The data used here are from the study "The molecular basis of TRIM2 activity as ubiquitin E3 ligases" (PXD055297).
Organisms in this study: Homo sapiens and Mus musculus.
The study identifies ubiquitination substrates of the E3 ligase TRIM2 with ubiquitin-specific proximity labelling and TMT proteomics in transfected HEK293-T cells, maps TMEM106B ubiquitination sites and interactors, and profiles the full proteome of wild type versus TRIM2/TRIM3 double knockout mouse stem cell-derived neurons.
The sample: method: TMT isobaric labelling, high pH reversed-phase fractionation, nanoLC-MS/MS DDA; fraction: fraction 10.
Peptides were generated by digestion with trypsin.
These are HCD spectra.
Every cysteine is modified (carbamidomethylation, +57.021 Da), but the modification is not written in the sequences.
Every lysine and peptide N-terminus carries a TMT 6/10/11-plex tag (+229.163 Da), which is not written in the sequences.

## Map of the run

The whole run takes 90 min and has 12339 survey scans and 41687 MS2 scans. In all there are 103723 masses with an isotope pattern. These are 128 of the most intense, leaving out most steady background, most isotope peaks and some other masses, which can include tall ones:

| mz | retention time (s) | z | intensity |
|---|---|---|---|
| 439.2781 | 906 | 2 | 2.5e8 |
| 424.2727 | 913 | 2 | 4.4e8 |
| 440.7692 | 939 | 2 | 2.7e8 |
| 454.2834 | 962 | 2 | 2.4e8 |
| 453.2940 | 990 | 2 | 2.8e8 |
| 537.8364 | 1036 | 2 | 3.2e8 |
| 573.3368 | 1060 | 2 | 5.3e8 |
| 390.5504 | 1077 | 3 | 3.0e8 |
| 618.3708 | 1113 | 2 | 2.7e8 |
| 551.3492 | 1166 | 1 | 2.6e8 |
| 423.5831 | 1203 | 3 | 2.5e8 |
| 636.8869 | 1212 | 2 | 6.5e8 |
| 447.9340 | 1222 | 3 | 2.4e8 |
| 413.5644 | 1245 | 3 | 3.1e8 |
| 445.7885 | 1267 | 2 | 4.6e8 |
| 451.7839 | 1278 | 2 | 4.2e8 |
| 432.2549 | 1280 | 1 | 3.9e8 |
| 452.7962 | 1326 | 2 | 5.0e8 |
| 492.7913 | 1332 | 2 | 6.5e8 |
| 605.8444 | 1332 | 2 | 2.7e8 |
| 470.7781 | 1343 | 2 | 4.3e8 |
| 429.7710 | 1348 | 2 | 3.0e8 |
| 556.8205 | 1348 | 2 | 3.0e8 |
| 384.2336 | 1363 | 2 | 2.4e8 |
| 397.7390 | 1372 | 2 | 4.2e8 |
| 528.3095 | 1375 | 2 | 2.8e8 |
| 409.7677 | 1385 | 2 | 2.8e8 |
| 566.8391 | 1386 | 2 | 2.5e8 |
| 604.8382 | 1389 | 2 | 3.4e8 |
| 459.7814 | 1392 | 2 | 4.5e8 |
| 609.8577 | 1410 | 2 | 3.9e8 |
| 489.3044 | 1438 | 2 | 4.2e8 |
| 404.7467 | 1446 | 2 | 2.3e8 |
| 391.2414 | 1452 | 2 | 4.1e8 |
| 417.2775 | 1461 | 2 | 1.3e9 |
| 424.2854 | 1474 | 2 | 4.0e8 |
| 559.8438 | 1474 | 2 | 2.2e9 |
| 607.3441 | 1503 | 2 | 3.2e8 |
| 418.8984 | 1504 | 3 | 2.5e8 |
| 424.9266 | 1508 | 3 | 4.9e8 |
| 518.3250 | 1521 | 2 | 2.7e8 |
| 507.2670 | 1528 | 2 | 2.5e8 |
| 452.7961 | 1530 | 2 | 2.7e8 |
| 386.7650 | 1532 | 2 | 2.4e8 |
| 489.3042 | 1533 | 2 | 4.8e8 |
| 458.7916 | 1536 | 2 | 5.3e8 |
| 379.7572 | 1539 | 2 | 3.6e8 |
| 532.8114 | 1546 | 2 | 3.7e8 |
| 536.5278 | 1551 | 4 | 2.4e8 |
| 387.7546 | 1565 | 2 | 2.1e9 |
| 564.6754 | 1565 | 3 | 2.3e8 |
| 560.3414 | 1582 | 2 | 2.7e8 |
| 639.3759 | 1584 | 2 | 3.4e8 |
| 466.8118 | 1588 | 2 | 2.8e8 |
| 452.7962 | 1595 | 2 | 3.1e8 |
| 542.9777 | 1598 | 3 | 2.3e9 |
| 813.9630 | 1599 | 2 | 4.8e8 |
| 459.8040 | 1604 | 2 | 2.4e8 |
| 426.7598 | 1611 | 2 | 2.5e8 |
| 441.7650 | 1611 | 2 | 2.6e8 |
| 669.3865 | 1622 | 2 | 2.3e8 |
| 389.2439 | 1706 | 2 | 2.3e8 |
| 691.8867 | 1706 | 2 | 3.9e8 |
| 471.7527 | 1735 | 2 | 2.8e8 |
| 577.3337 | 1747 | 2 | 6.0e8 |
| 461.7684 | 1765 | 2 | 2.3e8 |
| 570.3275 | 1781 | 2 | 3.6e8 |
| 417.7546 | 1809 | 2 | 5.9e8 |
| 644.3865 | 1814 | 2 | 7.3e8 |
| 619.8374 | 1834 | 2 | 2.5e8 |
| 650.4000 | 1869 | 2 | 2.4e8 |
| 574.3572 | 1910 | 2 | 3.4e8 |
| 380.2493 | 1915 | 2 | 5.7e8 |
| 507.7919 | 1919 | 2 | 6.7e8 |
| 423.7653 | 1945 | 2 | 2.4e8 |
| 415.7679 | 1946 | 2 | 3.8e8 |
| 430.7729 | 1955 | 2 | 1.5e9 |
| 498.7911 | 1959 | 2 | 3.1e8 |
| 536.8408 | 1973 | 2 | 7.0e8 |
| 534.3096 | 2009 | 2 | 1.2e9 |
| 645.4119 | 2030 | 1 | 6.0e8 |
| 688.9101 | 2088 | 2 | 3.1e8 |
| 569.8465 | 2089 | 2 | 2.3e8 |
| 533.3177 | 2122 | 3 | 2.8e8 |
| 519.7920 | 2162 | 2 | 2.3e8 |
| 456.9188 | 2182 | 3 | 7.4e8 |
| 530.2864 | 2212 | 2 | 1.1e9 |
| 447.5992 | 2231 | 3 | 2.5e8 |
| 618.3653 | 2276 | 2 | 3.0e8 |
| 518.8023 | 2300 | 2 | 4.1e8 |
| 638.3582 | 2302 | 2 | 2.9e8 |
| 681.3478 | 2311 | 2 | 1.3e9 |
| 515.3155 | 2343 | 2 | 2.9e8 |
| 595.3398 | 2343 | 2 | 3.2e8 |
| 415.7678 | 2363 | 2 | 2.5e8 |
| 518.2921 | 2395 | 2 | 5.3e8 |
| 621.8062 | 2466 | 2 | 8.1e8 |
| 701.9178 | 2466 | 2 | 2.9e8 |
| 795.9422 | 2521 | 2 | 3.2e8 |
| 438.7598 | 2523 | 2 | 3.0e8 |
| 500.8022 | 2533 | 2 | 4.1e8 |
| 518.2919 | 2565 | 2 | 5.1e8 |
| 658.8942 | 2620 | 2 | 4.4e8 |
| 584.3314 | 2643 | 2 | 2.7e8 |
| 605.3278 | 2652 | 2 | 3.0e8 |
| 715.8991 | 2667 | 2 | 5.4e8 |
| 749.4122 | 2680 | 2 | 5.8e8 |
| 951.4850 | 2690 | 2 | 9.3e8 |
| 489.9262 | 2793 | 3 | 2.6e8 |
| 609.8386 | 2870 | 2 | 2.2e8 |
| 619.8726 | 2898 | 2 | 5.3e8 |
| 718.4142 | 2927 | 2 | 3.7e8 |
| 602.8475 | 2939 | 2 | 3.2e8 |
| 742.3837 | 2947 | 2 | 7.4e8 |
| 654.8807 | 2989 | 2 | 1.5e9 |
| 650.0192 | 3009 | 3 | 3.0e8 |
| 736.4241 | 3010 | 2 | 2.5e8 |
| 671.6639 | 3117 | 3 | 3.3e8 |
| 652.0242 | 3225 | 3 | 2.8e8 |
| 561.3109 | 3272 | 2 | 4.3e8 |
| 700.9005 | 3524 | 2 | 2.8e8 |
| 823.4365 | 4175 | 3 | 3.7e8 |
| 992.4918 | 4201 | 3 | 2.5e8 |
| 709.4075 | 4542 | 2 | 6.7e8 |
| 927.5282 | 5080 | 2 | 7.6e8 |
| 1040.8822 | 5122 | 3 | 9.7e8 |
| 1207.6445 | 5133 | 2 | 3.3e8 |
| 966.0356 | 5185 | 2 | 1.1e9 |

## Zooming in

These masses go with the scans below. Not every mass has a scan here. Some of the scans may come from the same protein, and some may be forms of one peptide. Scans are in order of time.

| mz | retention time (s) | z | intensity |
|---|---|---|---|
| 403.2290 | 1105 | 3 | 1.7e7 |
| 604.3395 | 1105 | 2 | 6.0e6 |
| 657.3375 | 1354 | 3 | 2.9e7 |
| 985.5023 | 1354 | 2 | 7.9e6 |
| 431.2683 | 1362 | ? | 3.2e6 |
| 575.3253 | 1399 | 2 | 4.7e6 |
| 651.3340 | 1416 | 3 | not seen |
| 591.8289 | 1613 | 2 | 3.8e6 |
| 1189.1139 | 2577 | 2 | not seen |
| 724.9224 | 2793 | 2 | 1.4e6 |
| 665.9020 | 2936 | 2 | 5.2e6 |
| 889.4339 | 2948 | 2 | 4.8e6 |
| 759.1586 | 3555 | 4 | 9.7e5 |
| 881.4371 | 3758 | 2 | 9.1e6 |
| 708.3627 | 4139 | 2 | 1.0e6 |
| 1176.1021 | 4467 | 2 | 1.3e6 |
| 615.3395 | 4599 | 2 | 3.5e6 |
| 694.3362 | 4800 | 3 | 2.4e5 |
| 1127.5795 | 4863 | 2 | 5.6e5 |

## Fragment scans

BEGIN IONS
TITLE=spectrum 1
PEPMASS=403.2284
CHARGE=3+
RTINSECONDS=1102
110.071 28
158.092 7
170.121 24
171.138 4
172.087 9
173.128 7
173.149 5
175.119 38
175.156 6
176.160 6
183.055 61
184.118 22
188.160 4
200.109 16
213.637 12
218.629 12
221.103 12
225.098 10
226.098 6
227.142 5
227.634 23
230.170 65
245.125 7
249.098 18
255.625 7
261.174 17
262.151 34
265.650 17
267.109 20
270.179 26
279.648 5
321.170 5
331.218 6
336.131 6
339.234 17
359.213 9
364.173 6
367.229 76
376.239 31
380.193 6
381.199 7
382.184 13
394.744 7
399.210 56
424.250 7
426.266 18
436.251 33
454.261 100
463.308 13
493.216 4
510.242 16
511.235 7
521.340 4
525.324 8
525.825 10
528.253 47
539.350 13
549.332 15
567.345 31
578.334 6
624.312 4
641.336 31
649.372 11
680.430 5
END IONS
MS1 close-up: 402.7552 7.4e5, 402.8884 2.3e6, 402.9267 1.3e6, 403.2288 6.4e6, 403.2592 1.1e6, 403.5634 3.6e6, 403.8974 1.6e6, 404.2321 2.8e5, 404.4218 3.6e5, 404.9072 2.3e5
Peptide candidates:
  HSLLEHSR - 0.99
Source protein: Myb-binding protein 1A (Mybbp1a, Q7TPV4)
Marked peaks: 110.071 (H immonium), 158.092 (y1-NH3), 175.119 (y1), 184.118 (b1++), 200.109 (y3++), 218.629 (b2-H2O++), 225.098 (internal HS), 227.634 (b2++), 230.170 (whole tag), 245.125 (y2-NH3), 249.098 (internal EH-H2O), 255.625 (y4-H2O++), 262.151 (y2), 267.109 (internal EH), 321.170 (y5++), 339.234 (a1), 367.229 (b1), 380.193 (internal LEH), 381.199 (y3-H2O), 382.184 (y3-NH3), 399.210 (y3), 426.266 (a2), 436.251 (b2-H2O), 454.261 (b2), 510.242 (y4-H2O), 528.253 (y4), 539.350 (a3), 549.332 (b3-H2O), 567.345 (b3), 624.312 (y5-NH3), 641.336 (y5), 680.430 (b4)

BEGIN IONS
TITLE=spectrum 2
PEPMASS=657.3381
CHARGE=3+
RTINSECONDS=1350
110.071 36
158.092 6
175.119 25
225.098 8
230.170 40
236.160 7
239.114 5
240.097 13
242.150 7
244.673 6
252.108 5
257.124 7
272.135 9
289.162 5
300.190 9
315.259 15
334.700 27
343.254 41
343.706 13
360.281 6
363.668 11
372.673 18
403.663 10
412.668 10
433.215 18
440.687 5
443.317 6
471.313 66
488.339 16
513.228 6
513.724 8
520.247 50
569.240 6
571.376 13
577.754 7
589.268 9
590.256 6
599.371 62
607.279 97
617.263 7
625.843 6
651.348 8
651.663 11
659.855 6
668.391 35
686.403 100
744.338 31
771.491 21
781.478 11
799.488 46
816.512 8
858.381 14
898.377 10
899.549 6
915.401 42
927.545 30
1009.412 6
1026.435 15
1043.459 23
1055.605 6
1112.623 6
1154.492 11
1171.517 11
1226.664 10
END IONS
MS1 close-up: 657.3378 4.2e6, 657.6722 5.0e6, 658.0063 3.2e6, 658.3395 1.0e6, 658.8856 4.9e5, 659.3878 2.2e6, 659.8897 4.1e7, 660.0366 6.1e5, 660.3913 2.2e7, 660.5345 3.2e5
Peptide candidates:
  LQQSLQQGNHSSGSNR - 0.99
Source protein: Myb-binding protein 1A (Mybbp1a, Q7TPV4)
Marked peaks: 110.071 (H immonium), 158.092 (y1-NH3), 175.119 (y1), 225.098 (internal HS), 230.170 (whole tag), 242.150 (internal LQ), 252.108 (internal NH), 257.124 (internal QQ), 272.135 (y2-NH3), 289.162 (y2), 315.259 (a1), 343.254 (b1), 363.668 (y7-H2O++), 372.673 (y7++), 433.215 (y4), 443.317 (a2), 471.313 (b2), 513.228 (y10-H2O++), 513.724 (y10-NH3++), 520.247 (y5), 571.376 (a3), 577.754 (y11-NH3++), 589.268 (y6-H2O), 590.256 (y6-NH3), 599.371 (b3), 607.279 (y6), 651.663 (p-NH3+++), 668.391 (b4-H2O), 686.403 (b4), 744.338 (y7), 771.491 (a5), 781.478 (b5-H2O), 799.488 (b5), 858.381 (y8), 898.377 (y9-NH3), 899.549 (a6), 915.401 (y9), 927.545 (b6), 1026.435 (y10-NH3), 1043.459 (y10), 1055.605 (b7), 1112.623 (b8), 1154.492 (y11-NH3), 1171.517 (y11), 1226.664 (b9)

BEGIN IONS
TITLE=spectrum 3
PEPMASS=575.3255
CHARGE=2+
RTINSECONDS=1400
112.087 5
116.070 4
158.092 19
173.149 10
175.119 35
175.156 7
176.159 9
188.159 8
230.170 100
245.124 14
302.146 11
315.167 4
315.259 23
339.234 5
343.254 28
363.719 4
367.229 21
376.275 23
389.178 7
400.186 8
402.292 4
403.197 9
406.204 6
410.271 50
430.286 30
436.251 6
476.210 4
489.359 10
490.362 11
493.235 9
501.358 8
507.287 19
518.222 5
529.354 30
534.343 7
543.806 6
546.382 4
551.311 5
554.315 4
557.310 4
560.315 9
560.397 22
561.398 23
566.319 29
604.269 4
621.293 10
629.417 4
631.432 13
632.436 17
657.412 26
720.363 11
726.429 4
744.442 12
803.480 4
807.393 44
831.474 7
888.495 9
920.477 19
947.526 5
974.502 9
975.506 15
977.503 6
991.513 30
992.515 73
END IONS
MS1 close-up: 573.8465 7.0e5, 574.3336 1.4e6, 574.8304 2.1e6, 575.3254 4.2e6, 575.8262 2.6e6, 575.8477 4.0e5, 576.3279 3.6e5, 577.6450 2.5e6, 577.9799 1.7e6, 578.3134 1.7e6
Peptide candidates:
  LSVQSSGSR - 0.99
Source protein: Exocyst complex component 1 (Exoc1, Q8R3S6)
Marked peaks: 112.087 (R-NH3 immonium), 158.092 (y1-NH3), 175.119 (y1), 230.170 (whole tag), 245.124 (y2-NH3), 302.146 (y3-NH3), 315.167 (internal SVQ), 315.259 (a1), 343.254 (b1), 389.178 (y4-NH3), 402.292 (a2), 406.204 (y4), 430.286 (b2), 476.210 (y5-NH3), 493.235 (y5), 501.358 (a3), 529.354 (b3), 566.319 (p-H2O++), 604.269 (y6-NH3), 621.293 (y6), 629.417 (a4), 657.412 (b4), 720.363 (y7), 726.429 (b5-H2O), 744.442 (b5), 803.480 (a6), 807.393 (y8), 831.474 (b6), 888.495 (b7)

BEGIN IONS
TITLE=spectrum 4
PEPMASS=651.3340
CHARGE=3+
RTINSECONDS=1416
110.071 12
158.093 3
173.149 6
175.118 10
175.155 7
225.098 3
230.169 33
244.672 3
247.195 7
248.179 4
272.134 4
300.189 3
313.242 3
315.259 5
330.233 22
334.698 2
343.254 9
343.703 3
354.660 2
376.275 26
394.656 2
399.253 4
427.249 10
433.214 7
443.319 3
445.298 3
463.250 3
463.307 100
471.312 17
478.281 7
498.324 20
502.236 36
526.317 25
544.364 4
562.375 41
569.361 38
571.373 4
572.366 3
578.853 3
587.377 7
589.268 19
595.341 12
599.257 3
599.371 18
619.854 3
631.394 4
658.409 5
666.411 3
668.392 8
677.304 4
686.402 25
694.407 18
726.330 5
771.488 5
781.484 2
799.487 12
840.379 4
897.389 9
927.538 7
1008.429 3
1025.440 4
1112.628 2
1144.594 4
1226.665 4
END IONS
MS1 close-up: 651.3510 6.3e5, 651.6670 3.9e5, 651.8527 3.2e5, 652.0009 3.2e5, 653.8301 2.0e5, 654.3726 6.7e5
Compared with scan 2, the neutral mass is about 18.01 Da lighter. The peaks in common include scan 2's b3, b4, b5, b6, b8, b9, y1 and y4. Moved by the same mass: scan 2's y5 to 502.236, y6 to 589.268, y7 to 726.330, y8 to 840.379, y9 to 897.389.
Peptide candidates:
  LQQSLQQGNHSS[Dehydrated]GSNR - 0.80
  LQQSLQQGNHS[Dehydrated]SGSNR - 0.05
Localization is not certain.
Source protein: Myb-binding protein 1A (Mybbp1a, Q7TPV4)
Marked peaks (first sequence): 110.071 (H immonium), 158.093 (y1-NH3), 175.118 (y1), 230.169 (whole tag), 272.134 (y2-NH3), 315.259 (a1), 343.254 (b1), 354.660 (y7-H2O++), 433.214 (y4), 443.319 (a2), 471.312 (b2), 502.236 (y5), 571.373 (a3), 589.268 (y6), 599.371 (b3), 658.409 (a4), 668.392 (b4-H2O), 686.402 (b4), 726.330 (y7), 771.488 (a5), 781.484 (b5-H2O), 799.487 (b5), 840.379 (y8), 897.389 (y9), 927.538 (b6), 1008.429 (y10-NH3), 1025.440 (y10), 1112.628 (b8), 1226.665 (b9)

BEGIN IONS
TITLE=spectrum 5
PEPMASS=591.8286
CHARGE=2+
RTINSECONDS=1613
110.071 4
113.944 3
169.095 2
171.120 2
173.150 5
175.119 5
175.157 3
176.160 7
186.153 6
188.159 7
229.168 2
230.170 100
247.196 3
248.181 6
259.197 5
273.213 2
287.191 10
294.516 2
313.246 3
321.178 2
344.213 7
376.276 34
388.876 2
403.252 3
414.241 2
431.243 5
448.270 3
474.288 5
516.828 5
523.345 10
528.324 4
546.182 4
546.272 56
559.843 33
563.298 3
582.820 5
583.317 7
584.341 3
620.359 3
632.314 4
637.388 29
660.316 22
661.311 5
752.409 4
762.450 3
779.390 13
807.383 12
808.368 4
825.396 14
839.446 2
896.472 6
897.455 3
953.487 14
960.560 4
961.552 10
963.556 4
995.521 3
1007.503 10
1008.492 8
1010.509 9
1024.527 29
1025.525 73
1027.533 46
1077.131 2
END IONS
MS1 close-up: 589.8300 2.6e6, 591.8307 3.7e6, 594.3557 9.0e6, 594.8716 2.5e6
Peptide candidates:
  GGSDNFK - 0.99
Source protein: Prostaglandin E synthase 3 (Ptges3, Q9R0Q7)
Marked peaks: 230.170 (whole tag), 259.197 (a1), 287.191 (b1), 344.213 (b2), 376.276 (y1), 403.252 (a3), 431.243 (b3), 523.345 (y2), 546.272 (b4), 582.820 (p-H2O++), 583.317 (p-NH3++), 620.359 (y3-NH3), 637.388 (y3), 660.316 (b5), 752.409 (y4), 779.390 (a6), 807.383 (b6), 839.446 (y5), 896.472 (y6)

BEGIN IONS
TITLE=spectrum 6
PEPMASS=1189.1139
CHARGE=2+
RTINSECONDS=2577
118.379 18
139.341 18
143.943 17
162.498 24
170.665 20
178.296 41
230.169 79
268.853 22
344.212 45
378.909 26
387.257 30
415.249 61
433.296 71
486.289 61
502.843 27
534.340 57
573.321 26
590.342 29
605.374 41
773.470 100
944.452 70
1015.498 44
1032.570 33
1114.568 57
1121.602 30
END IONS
Peptide candidates:
  NAASQQDAVTEGAMPAATGK as its M+1 isotope - 0.99
Source protein: Myb-binding protein 1A (Mybbp1a, Q7TPV4)
Marked peaks: 230.169 (whole tag), 344.212 (b1), 387.257 (a2), 415.249 (b2), 433.296 (y2), 486.289 (b3), 534.340 (y3), 573.321 (b4), 605.374 (y4), 773.470 (y6), 944.452 (b7), 1015.498 (b8), 1032.570 (y9), 1114.568 (b9)

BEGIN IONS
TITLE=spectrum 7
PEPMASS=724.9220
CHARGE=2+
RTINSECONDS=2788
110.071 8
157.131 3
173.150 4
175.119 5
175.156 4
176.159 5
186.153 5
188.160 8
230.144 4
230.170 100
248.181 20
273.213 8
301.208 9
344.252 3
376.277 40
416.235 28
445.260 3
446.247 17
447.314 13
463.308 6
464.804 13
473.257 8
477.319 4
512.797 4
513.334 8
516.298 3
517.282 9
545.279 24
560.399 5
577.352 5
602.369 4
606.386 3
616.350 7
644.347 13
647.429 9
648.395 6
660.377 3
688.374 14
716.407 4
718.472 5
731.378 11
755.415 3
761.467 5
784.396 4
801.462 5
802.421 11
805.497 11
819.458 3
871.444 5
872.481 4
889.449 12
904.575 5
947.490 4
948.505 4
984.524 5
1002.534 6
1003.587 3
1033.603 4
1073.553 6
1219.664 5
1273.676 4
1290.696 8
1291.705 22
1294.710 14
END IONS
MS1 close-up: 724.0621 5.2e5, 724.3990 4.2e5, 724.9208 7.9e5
Peptide candidates:
  TDLEIANSK - 0.99
Source protein: Phosphatidylinositol 4-phosphate 3-kinase C2 domain-containing subunit alpha (Pik3c2a, Q61194)
Marked peaks: 230.170 (whole tag), 376.277 (y1), 446.247 (b2), 463.308 (y2), 577.352 (y3), 648.395 (y4), 660.377 (a4), 688.374 (b4), 716.407 (p-NH3++), 761.467 (y5), 801.462 (b5), 872.481 (b6), 1003.587 (y7), 1073.553 (b8)

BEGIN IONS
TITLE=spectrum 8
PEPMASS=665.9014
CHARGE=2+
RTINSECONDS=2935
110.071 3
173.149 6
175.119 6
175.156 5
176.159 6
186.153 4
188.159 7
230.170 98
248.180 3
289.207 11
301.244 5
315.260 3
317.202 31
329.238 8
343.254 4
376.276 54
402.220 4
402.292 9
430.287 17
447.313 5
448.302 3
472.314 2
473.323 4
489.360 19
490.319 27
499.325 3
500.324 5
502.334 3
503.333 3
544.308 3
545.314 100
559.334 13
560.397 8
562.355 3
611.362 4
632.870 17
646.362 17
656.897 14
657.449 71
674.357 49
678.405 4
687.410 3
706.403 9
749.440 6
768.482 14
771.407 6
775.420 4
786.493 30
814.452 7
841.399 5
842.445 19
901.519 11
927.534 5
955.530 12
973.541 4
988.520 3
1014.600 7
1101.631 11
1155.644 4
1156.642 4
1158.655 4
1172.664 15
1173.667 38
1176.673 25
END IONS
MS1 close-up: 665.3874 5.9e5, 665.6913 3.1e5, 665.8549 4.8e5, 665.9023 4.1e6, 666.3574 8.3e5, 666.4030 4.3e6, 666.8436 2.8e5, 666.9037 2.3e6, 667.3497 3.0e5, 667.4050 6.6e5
Peptide candidates:
  SLDEPALK - 0.99
Source protein: Mediator of RNA polymerase II transcription subunit 16 (Med16, Q6PGF3)
Marked peaks: 230.170 (whole tag), 289.207 (a1), 317.202 (b1), 376.276 (y1), 402.292 (a2), 430.287 (b2), 489.360 (y2), 545.314 (b3), 560.397 (y3), 646.362 (a4), 656.897 (p-H2O++), 657.449 (y4), 674.357 (b4), 768.482 (y5-H2O), 771.407 (b5), 786.493 (y5), 814.452 (a6), 842.445 (b6), 901.519 (y6), 927.534 (a7), 955.530 (b7), 1014.600 (y7)

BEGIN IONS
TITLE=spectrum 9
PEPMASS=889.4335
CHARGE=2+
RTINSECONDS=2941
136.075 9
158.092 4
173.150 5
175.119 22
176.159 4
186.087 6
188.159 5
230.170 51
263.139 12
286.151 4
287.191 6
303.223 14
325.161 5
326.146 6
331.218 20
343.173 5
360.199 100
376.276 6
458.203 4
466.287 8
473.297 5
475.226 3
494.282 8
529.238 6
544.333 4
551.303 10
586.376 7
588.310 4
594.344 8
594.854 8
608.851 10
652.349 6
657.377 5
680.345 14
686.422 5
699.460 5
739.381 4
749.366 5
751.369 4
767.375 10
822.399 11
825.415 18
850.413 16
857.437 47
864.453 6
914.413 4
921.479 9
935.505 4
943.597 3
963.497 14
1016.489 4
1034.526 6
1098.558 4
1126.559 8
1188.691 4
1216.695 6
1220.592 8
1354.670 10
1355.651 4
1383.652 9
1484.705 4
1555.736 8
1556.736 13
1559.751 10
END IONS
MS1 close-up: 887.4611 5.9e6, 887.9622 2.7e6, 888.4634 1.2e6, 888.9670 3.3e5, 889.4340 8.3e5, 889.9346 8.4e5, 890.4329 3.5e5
Peptide candidates:
  TYGESM[Oxidation]LYLDGQR - 0.99
Source protein: Acyl-coenzyme A thioesterase 9, mitochondrial (Acot9, Q9R0X4) (or a close relative)
Marked peaks: 136.075 (Y immonium), 158.092 (y1-NH3), 175.119 (y1), 230.170 (whole tag), 286.151 (y2-NH3), 303.223 (a1), 331.218 (b1), 343.173 (y3-NH3), 360.199 (y3), 458.203 (y4-NH3), 466.287 (a2), 475.226 (y4), 494.282 (b2), 551.303 (b3), 588.310 (y5), 652.349 (a4), 680.345 (b4), 739.381 (a5), 749.366 (b5-H2O), 751.369 (y6), 767.375 (b5), 850.413 (b6-CH4SO), 857.437 (p-CH4SO++), 864.453 (y7), 914.413 (b6), 963.497 (b7-CH4SO), 1034.526 (y9-CH4SO), 1126.559 (b8-CH4SO), 1220.592 (y11-CH4SO), 1354.670 (b10-CH4SO), 1383.652 (y12-CH4SO)

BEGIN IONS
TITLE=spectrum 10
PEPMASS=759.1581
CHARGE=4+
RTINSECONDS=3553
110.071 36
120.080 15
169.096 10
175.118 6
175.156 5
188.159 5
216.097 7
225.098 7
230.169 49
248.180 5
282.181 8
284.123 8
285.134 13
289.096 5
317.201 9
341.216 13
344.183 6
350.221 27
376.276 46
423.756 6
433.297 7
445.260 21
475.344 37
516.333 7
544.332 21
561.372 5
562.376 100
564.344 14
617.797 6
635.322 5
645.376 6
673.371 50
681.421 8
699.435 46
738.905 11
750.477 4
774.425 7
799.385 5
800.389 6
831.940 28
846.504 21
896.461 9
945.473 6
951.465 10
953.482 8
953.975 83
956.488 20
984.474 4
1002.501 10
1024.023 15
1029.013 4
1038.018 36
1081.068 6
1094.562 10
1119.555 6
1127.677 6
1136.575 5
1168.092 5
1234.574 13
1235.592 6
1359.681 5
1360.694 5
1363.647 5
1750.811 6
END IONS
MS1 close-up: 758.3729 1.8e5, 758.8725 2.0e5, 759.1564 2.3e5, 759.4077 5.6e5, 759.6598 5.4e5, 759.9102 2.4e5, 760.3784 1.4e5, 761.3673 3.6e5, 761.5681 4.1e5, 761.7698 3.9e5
Peptide candidates:
  SQVEPADYKADEDPALFHSVK - 0.99
Source protein: Phosphatidylinositol transfer protein beta isoform (Pitpnb, P53811)
Marked peaks: 110.071 (H immonium), 120.080 (F immonium), 169.096 (internal PA), 225.098 (internal HS), 230.169 (whole tag), 282.181 (internal PAL), 284.123 (internal PAD), 285.134 (internal FH), 317.201 (b1), 341.216 (y4-H2O++), 350.221 (y4++), 376.276 (y1), 423.756 (y5++), 445.260 (b2), 475.344 (y2), 516.333 (a3), 544.332 (b3), 562.376 (y3), 564.344 (y8++), 645.376 (a4), 673.371 (b4), 681.421 (y4-H2O), 699.435 (y4), 738.905 (b9++), 774.425 (b10++), 831.940 (b11++), 846.504 (y5), 896.461 (b12++), 953.975 (b13++), 956.488 (b7), 1002.501 (b14++), 1029.013 (b15-H2O++), 1038.018 (b15++), 1094.562 (b16++), 1119.555 (b8), 1127.677 (y8), 1168.092 (b17++)

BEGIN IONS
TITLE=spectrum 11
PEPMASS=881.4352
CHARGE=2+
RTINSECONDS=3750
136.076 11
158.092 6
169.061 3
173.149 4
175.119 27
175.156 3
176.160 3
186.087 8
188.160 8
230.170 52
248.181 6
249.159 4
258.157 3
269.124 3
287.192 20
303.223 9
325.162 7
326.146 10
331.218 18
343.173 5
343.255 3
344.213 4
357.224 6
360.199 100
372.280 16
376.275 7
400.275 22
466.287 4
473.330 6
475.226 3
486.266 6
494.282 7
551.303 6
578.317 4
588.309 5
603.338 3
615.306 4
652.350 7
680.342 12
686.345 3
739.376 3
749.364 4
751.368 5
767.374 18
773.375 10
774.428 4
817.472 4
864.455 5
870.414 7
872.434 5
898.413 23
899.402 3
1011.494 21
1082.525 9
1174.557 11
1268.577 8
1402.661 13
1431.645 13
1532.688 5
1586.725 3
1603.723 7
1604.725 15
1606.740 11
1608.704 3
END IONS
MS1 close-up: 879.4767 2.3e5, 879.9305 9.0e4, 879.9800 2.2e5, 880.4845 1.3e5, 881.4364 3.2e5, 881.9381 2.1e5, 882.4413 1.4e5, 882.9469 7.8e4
Relative to scan 9, the neutral mass is about 16.00 Da lighter. Shared peaks include scan 9's b4, b5, y1, y3, y4, y5, y6 and y7. Moved by the same mass: scan 9's b6 to 898.413.
Peptide candidates:
  TYGESMLYLDGQR - 0.99
Source protein: Acyl-coenzyme A thioesterase 9, mitochondrial (Acot9, Q9R0X4) (or a close relative)
Marked peaks: 136.076 (Y immonium), 158.092 (y1-NH3), 175.119 (y1), 186.087 (internal GQ), 230.170 (whole tag), 303.223 (a1), 331.218 (b1), 343.173 (y3-NH3), 360.199 (y3), 466.287 (a2), 475.226 (y4), 494.282 (b2), 551.303 (b3), 588.309 (y5), 652.350 (a4), 680.342 (b4), 739.376 (a5), 749.364 (b5-H2O), 751.368 (y6), 767.374 (b5), 864.455 (y7), 870.414 (a6), 872.434 (p-H2O++), 898.413 (b6), 1011.494 (b7), 1082.525 (y9), 1174.557 (b8), 1268.577 (y11), 1402.661 (b10), 1431.645 (y12)

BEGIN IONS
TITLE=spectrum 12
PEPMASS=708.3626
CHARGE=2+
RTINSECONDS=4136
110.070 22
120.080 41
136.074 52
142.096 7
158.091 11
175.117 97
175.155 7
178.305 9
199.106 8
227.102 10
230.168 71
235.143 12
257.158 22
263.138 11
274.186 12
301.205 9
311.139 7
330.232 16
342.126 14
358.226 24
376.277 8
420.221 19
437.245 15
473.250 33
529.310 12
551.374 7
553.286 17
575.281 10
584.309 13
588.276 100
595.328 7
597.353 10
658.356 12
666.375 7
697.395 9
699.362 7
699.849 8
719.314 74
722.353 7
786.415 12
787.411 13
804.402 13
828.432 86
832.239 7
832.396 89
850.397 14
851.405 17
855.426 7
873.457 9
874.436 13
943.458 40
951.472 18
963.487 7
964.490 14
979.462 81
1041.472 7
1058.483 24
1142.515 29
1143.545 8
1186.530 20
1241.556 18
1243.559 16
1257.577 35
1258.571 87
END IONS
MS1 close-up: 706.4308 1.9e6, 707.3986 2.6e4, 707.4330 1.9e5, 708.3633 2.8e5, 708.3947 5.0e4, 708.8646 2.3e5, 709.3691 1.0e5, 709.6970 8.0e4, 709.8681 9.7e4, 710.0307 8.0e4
Peptide candidates:
  QDDMLFYVR - 0.99
Source protein: Uncharacterized protein KIAA0930 homolog (Q3UE31) (or a close relative)
Marked peaks: 120.080 (F immonium), 136.074 (Y immonium), 158.091 (y1-NH3), 175.117 (y1), 230.168 (whole tag), 235.143 (internal YV-CO), 257.158 (y2-NH3), 263.138 (internal YV), 274.186 (y2), 330.232 (a1), 358.226 (b1), 420.221 (y3-NH3), 437.245 (y3), 473.250 (b2), 584.309 (y4), 588.276 (b3), 697.395 (y5), 699.849 (p-NH3++), 719.314 (b4), 804.402 (a5), 828.432 (y6), 832.396 (b5), 943.458 (y7), 951.472 (a6), 979.462 (b6), 1058.483 (y8), 1142.515 (b7)

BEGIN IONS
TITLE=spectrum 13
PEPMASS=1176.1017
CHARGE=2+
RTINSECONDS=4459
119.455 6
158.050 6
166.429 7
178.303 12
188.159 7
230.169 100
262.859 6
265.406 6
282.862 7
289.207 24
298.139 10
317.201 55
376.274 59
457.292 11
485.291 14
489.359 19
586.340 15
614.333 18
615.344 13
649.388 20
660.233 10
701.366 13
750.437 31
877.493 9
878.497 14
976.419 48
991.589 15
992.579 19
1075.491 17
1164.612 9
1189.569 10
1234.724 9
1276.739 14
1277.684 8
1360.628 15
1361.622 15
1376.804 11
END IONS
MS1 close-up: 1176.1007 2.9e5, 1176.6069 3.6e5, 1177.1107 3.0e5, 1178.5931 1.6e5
Peptide candidates:
  SPAESCDVLGDIQTCIK - 0.99
Source protein: Myb-binding protein 1A (Mybbp1a, Q7TPV4)
Marked peaks: 230.169 (whole tag), 289.207 (a1), 298.139 (internal PAE), 317.201 (b1), 376.274 (y1), 457.292 (a3), 485.291 (b3), 489.359 (y2), 586.340 (a4), 614.333 (b4), 649.388 (y3), 660.233 (internal PAESCD), 701.366 (b5), 750.437 (y4), 878.497 (y5), 976.419 (b7), 991.589 (y6), 1075.491 (b8), 1360.628 (b11), 1361.622 (b11 iso1)

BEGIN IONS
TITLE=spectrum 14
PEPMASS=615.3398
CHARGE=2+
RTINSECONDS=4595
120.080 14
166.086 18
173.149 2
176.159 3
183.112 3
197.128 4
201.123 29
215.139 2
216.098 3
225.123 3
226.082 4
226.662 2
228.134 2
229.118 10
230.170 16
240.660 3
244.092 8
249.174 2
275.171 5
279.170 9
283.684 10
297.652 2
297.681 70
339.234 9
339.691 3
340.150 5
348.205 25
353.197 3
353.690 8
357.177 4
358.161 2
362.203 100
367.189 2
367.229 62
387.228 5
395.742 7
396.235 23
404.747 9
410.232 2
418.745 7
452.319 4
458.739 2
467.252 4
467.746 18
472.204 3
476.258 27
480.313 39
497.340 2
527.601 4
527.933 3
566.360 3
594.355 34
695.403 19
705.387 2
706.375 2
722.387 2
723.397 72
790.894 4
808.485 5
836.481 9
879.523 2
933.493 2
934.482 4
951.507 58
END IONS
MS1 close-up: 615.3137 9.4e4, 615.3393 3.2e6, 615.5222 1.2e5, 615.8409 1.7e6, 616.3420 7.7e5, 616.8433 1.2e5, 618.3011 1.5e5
Peptide candidates:
  HLNEIDLF - 0.99
Source protein: Prostaglandin E synthase 3 (Ptges3, Q9R0Q7)
Marked peaks: 120.080 (F immonium), 166.086 (y1), 201.123 (internal ID-CO), 216.098 (internal NE-CO), 226.082 (internal NE-H2O), 228.134 (internal LN), 229.118 (internal ID), 230.170 (whole tag), 244.092 (internal NE), 279.170 (y2), 339.234 (a1), 340.150 (internal EID-H2O), 353.197 (b4-H2O++), 353.690 (b4-NH3++), 357.177 (internal LNE), 358.161 (internal EID), 362.203 (b4++), 367.229 (b1), 410.232 (b5-NH3++), 418.745 (b5++), 452.319 (a2), 467.252 (b6-H2O++), 467.746 (b6-NH3++), 472.204 (internal NEID), 476.258 (b6++), 480.313 (b2), 566.360 (a3), 594.355 (b3), 695.403 (a4), 705.387 (b4-H2O), 706.375 (b4-NH3), 723.397 (b4), 808.485 (a5), 836.481 (b5), 933.493 (b6-H2O), 934.482 (b6-NH3), 951.507 (b6)

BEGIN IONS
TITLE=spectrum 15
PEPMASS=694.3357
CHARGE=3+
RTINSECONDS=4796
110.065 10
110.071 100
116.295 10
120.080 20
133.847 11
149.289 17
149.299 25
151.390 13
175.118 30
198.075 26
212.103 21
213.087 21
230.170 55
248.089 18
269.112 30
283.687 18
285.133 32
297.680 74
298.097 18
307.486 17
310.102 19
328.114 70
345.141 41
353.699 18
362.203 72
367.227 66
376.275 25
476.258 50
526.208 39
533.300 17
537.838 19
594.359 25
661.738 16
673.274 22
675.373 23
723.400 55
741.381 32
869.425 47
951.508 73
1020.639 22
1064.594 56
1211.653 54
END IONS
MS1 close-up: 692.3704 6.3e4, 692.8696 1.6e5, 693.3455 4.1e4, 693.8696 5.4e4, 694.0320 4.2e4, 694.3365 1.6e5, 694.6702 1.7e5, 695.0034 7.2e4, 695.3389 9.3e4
Relative to scan 14, the neutral mass is about 851.32 Da heavier. Recurring here: scan 14's b1, b3, b4, b4++, b6 and b6++.
Peptide candidates:
  HLNEIDLFHCIDPND - 0.99
Source protein: Prostaglandin E synthase 3 (Ptges3, Q9R0Q7)
Marked peaks: 110.071 (H immonium), 120.080 (F immonium), 212.103 (internal PN), 213.087 (internal DP), 230.170 (whole tag), 248.089 (y2), 285.133 (internal FH), 297.680 (b3++), 298.097 (internal HC), 328.114 (y3-NH3), 345.141 (y3), 362.203 (b4++), 367.227 (b1), 476.258 (b6++), 526.208 (internal HCID), 594.359 (b3), 723.400 (b4), 951.508 (b6), 1064.594 (b7), 1211.653 (b8)

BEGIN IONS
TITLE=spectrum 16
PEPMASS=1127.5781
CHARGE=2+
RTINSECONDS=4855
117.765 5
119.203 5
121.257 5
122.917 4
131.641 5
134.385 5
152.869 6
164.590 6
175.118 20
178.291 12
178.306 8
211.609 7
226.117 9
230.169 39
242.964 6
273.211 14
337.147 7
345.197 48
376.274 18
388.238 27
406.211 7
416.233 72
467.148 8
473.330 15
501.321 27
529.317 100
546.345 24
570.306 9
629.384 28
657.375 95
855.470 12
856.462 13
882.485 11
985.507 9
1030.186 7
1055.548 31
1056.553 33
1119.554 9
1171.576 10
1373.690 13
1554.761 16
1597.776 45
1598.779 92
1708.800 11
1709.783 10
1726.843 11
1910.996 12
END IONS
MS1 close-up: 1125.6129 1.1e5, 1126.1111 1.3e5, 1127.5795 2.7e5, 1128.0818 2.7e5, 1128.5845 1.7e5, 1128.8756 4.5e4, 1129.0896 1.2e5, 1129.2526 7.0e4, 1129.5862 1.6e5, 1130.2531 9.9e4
Peptide candidates:
  DALQPQTTDAEATIFFTR - 0.99
Source protein: Phosphatidylinositol 4-phosphate 3-kinase C2 domain-containing subunit alpha (Pik3c2a, Q61194)
Marked peaks: 175.118 (y1), 226.117 (internal QP), 230.169 (whole tag), 345.197 (b1), 388.238 (a2), 406.211 (y3-NH3), 416.233 (b2), 501.321 (a3), 529.317 (b3), 570.306 (y4), 629.384 (a4), 657.375 (b4), 855.470 (y7), 882.485 (b6), 1055.548 (y9), 1056.553 (y9 iso1), 1597.776 (y14), 1708.800 (y15-NH3)

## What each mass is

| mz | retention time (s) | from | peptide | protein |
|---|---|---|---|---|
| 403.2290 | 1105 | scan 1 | HSLLEHSR | Mybbp1a |
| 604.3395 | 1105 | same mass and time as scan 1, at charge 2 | HSLLEHSR | Mybbp1a |
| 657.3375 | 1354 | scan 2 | LQQSLQQGNHSSGSNR | Mybbp1a |
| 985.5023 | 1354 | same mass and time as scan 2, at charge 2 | LQQSLQQGNHSSGSNR | Mybbp1a |
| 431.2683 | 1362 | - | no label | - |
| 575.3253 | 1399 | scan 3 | LSVQSSGSR | Exoc1 |
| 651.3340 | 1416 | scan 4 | LQQSLQQGNHSS[Dehydrated]GSNR (site uncertain) | Mybbp1a |
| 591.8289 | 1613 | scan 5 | GGSDNFK | Ptges3 |
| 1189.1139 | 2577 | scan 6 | NAASQQDAVTEGAMPAATGK as its M+1 isotope | Mybbp1a |
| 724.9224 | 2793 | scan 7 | TDLEIANSK | Pik3c2a |
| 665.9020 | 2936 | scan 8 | SLDEPALK | Med16 |
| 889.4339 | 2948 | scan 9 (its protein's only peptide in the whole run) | TYGESM[Oxidation]LYLDGQR | Acot9 (or a close relative) (rests on one peptide) |
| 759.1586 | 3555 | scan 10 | SQVEPADYKADEDPALFHSVK | Pitpnb |
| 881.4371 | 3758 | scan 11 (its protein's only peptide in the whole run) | TYGESMLYLDGQR | Acot9 (or a close relative) (rests on one peptide) |
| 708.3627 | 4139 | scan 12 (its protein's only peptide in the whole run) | QDDMLFYVR | Uncharacterized protein KIAA0930 homolog (Q3UE31) (or a close relative) (rests on one peptide) |
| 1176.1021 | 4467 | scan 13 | SPAESCDVLGDIQTCIK | Mybbp1a |
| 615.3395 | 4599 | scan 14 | HLNEIDLF | Ptges3 |
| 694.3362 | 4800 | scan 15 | HLNEIDLFHCIDPND | Ptges3 |
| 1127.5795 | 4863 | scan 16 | DALQPQTTDAEATIFFTR | Pik3c2a |

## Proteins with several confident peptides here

- Scans 1, 2, 4, 6 and 13: 4 peptides of Myb-binding protein 1A (Mybbp1a, Q7TPV4). These scans cover residues 24-31, 607-623, 1116-1131 and 1195-1214 of its 1344 residues.
- Scans 5, 14 and 15: 3 peptides of Prostaglandin E synthase 3 (Ptges3, Q9R0Q7). These scans cover residues 42-63 of its 160 residues.
- Scans 7 and 16: 2 peptides of Phosphatidylinositol 4-phosphate 3-kinase C2 domain-containing subunit alpha (Pik3c2a, Q61194). These scans cover residues 244-252 and 1356-1373 of its 1686 residues.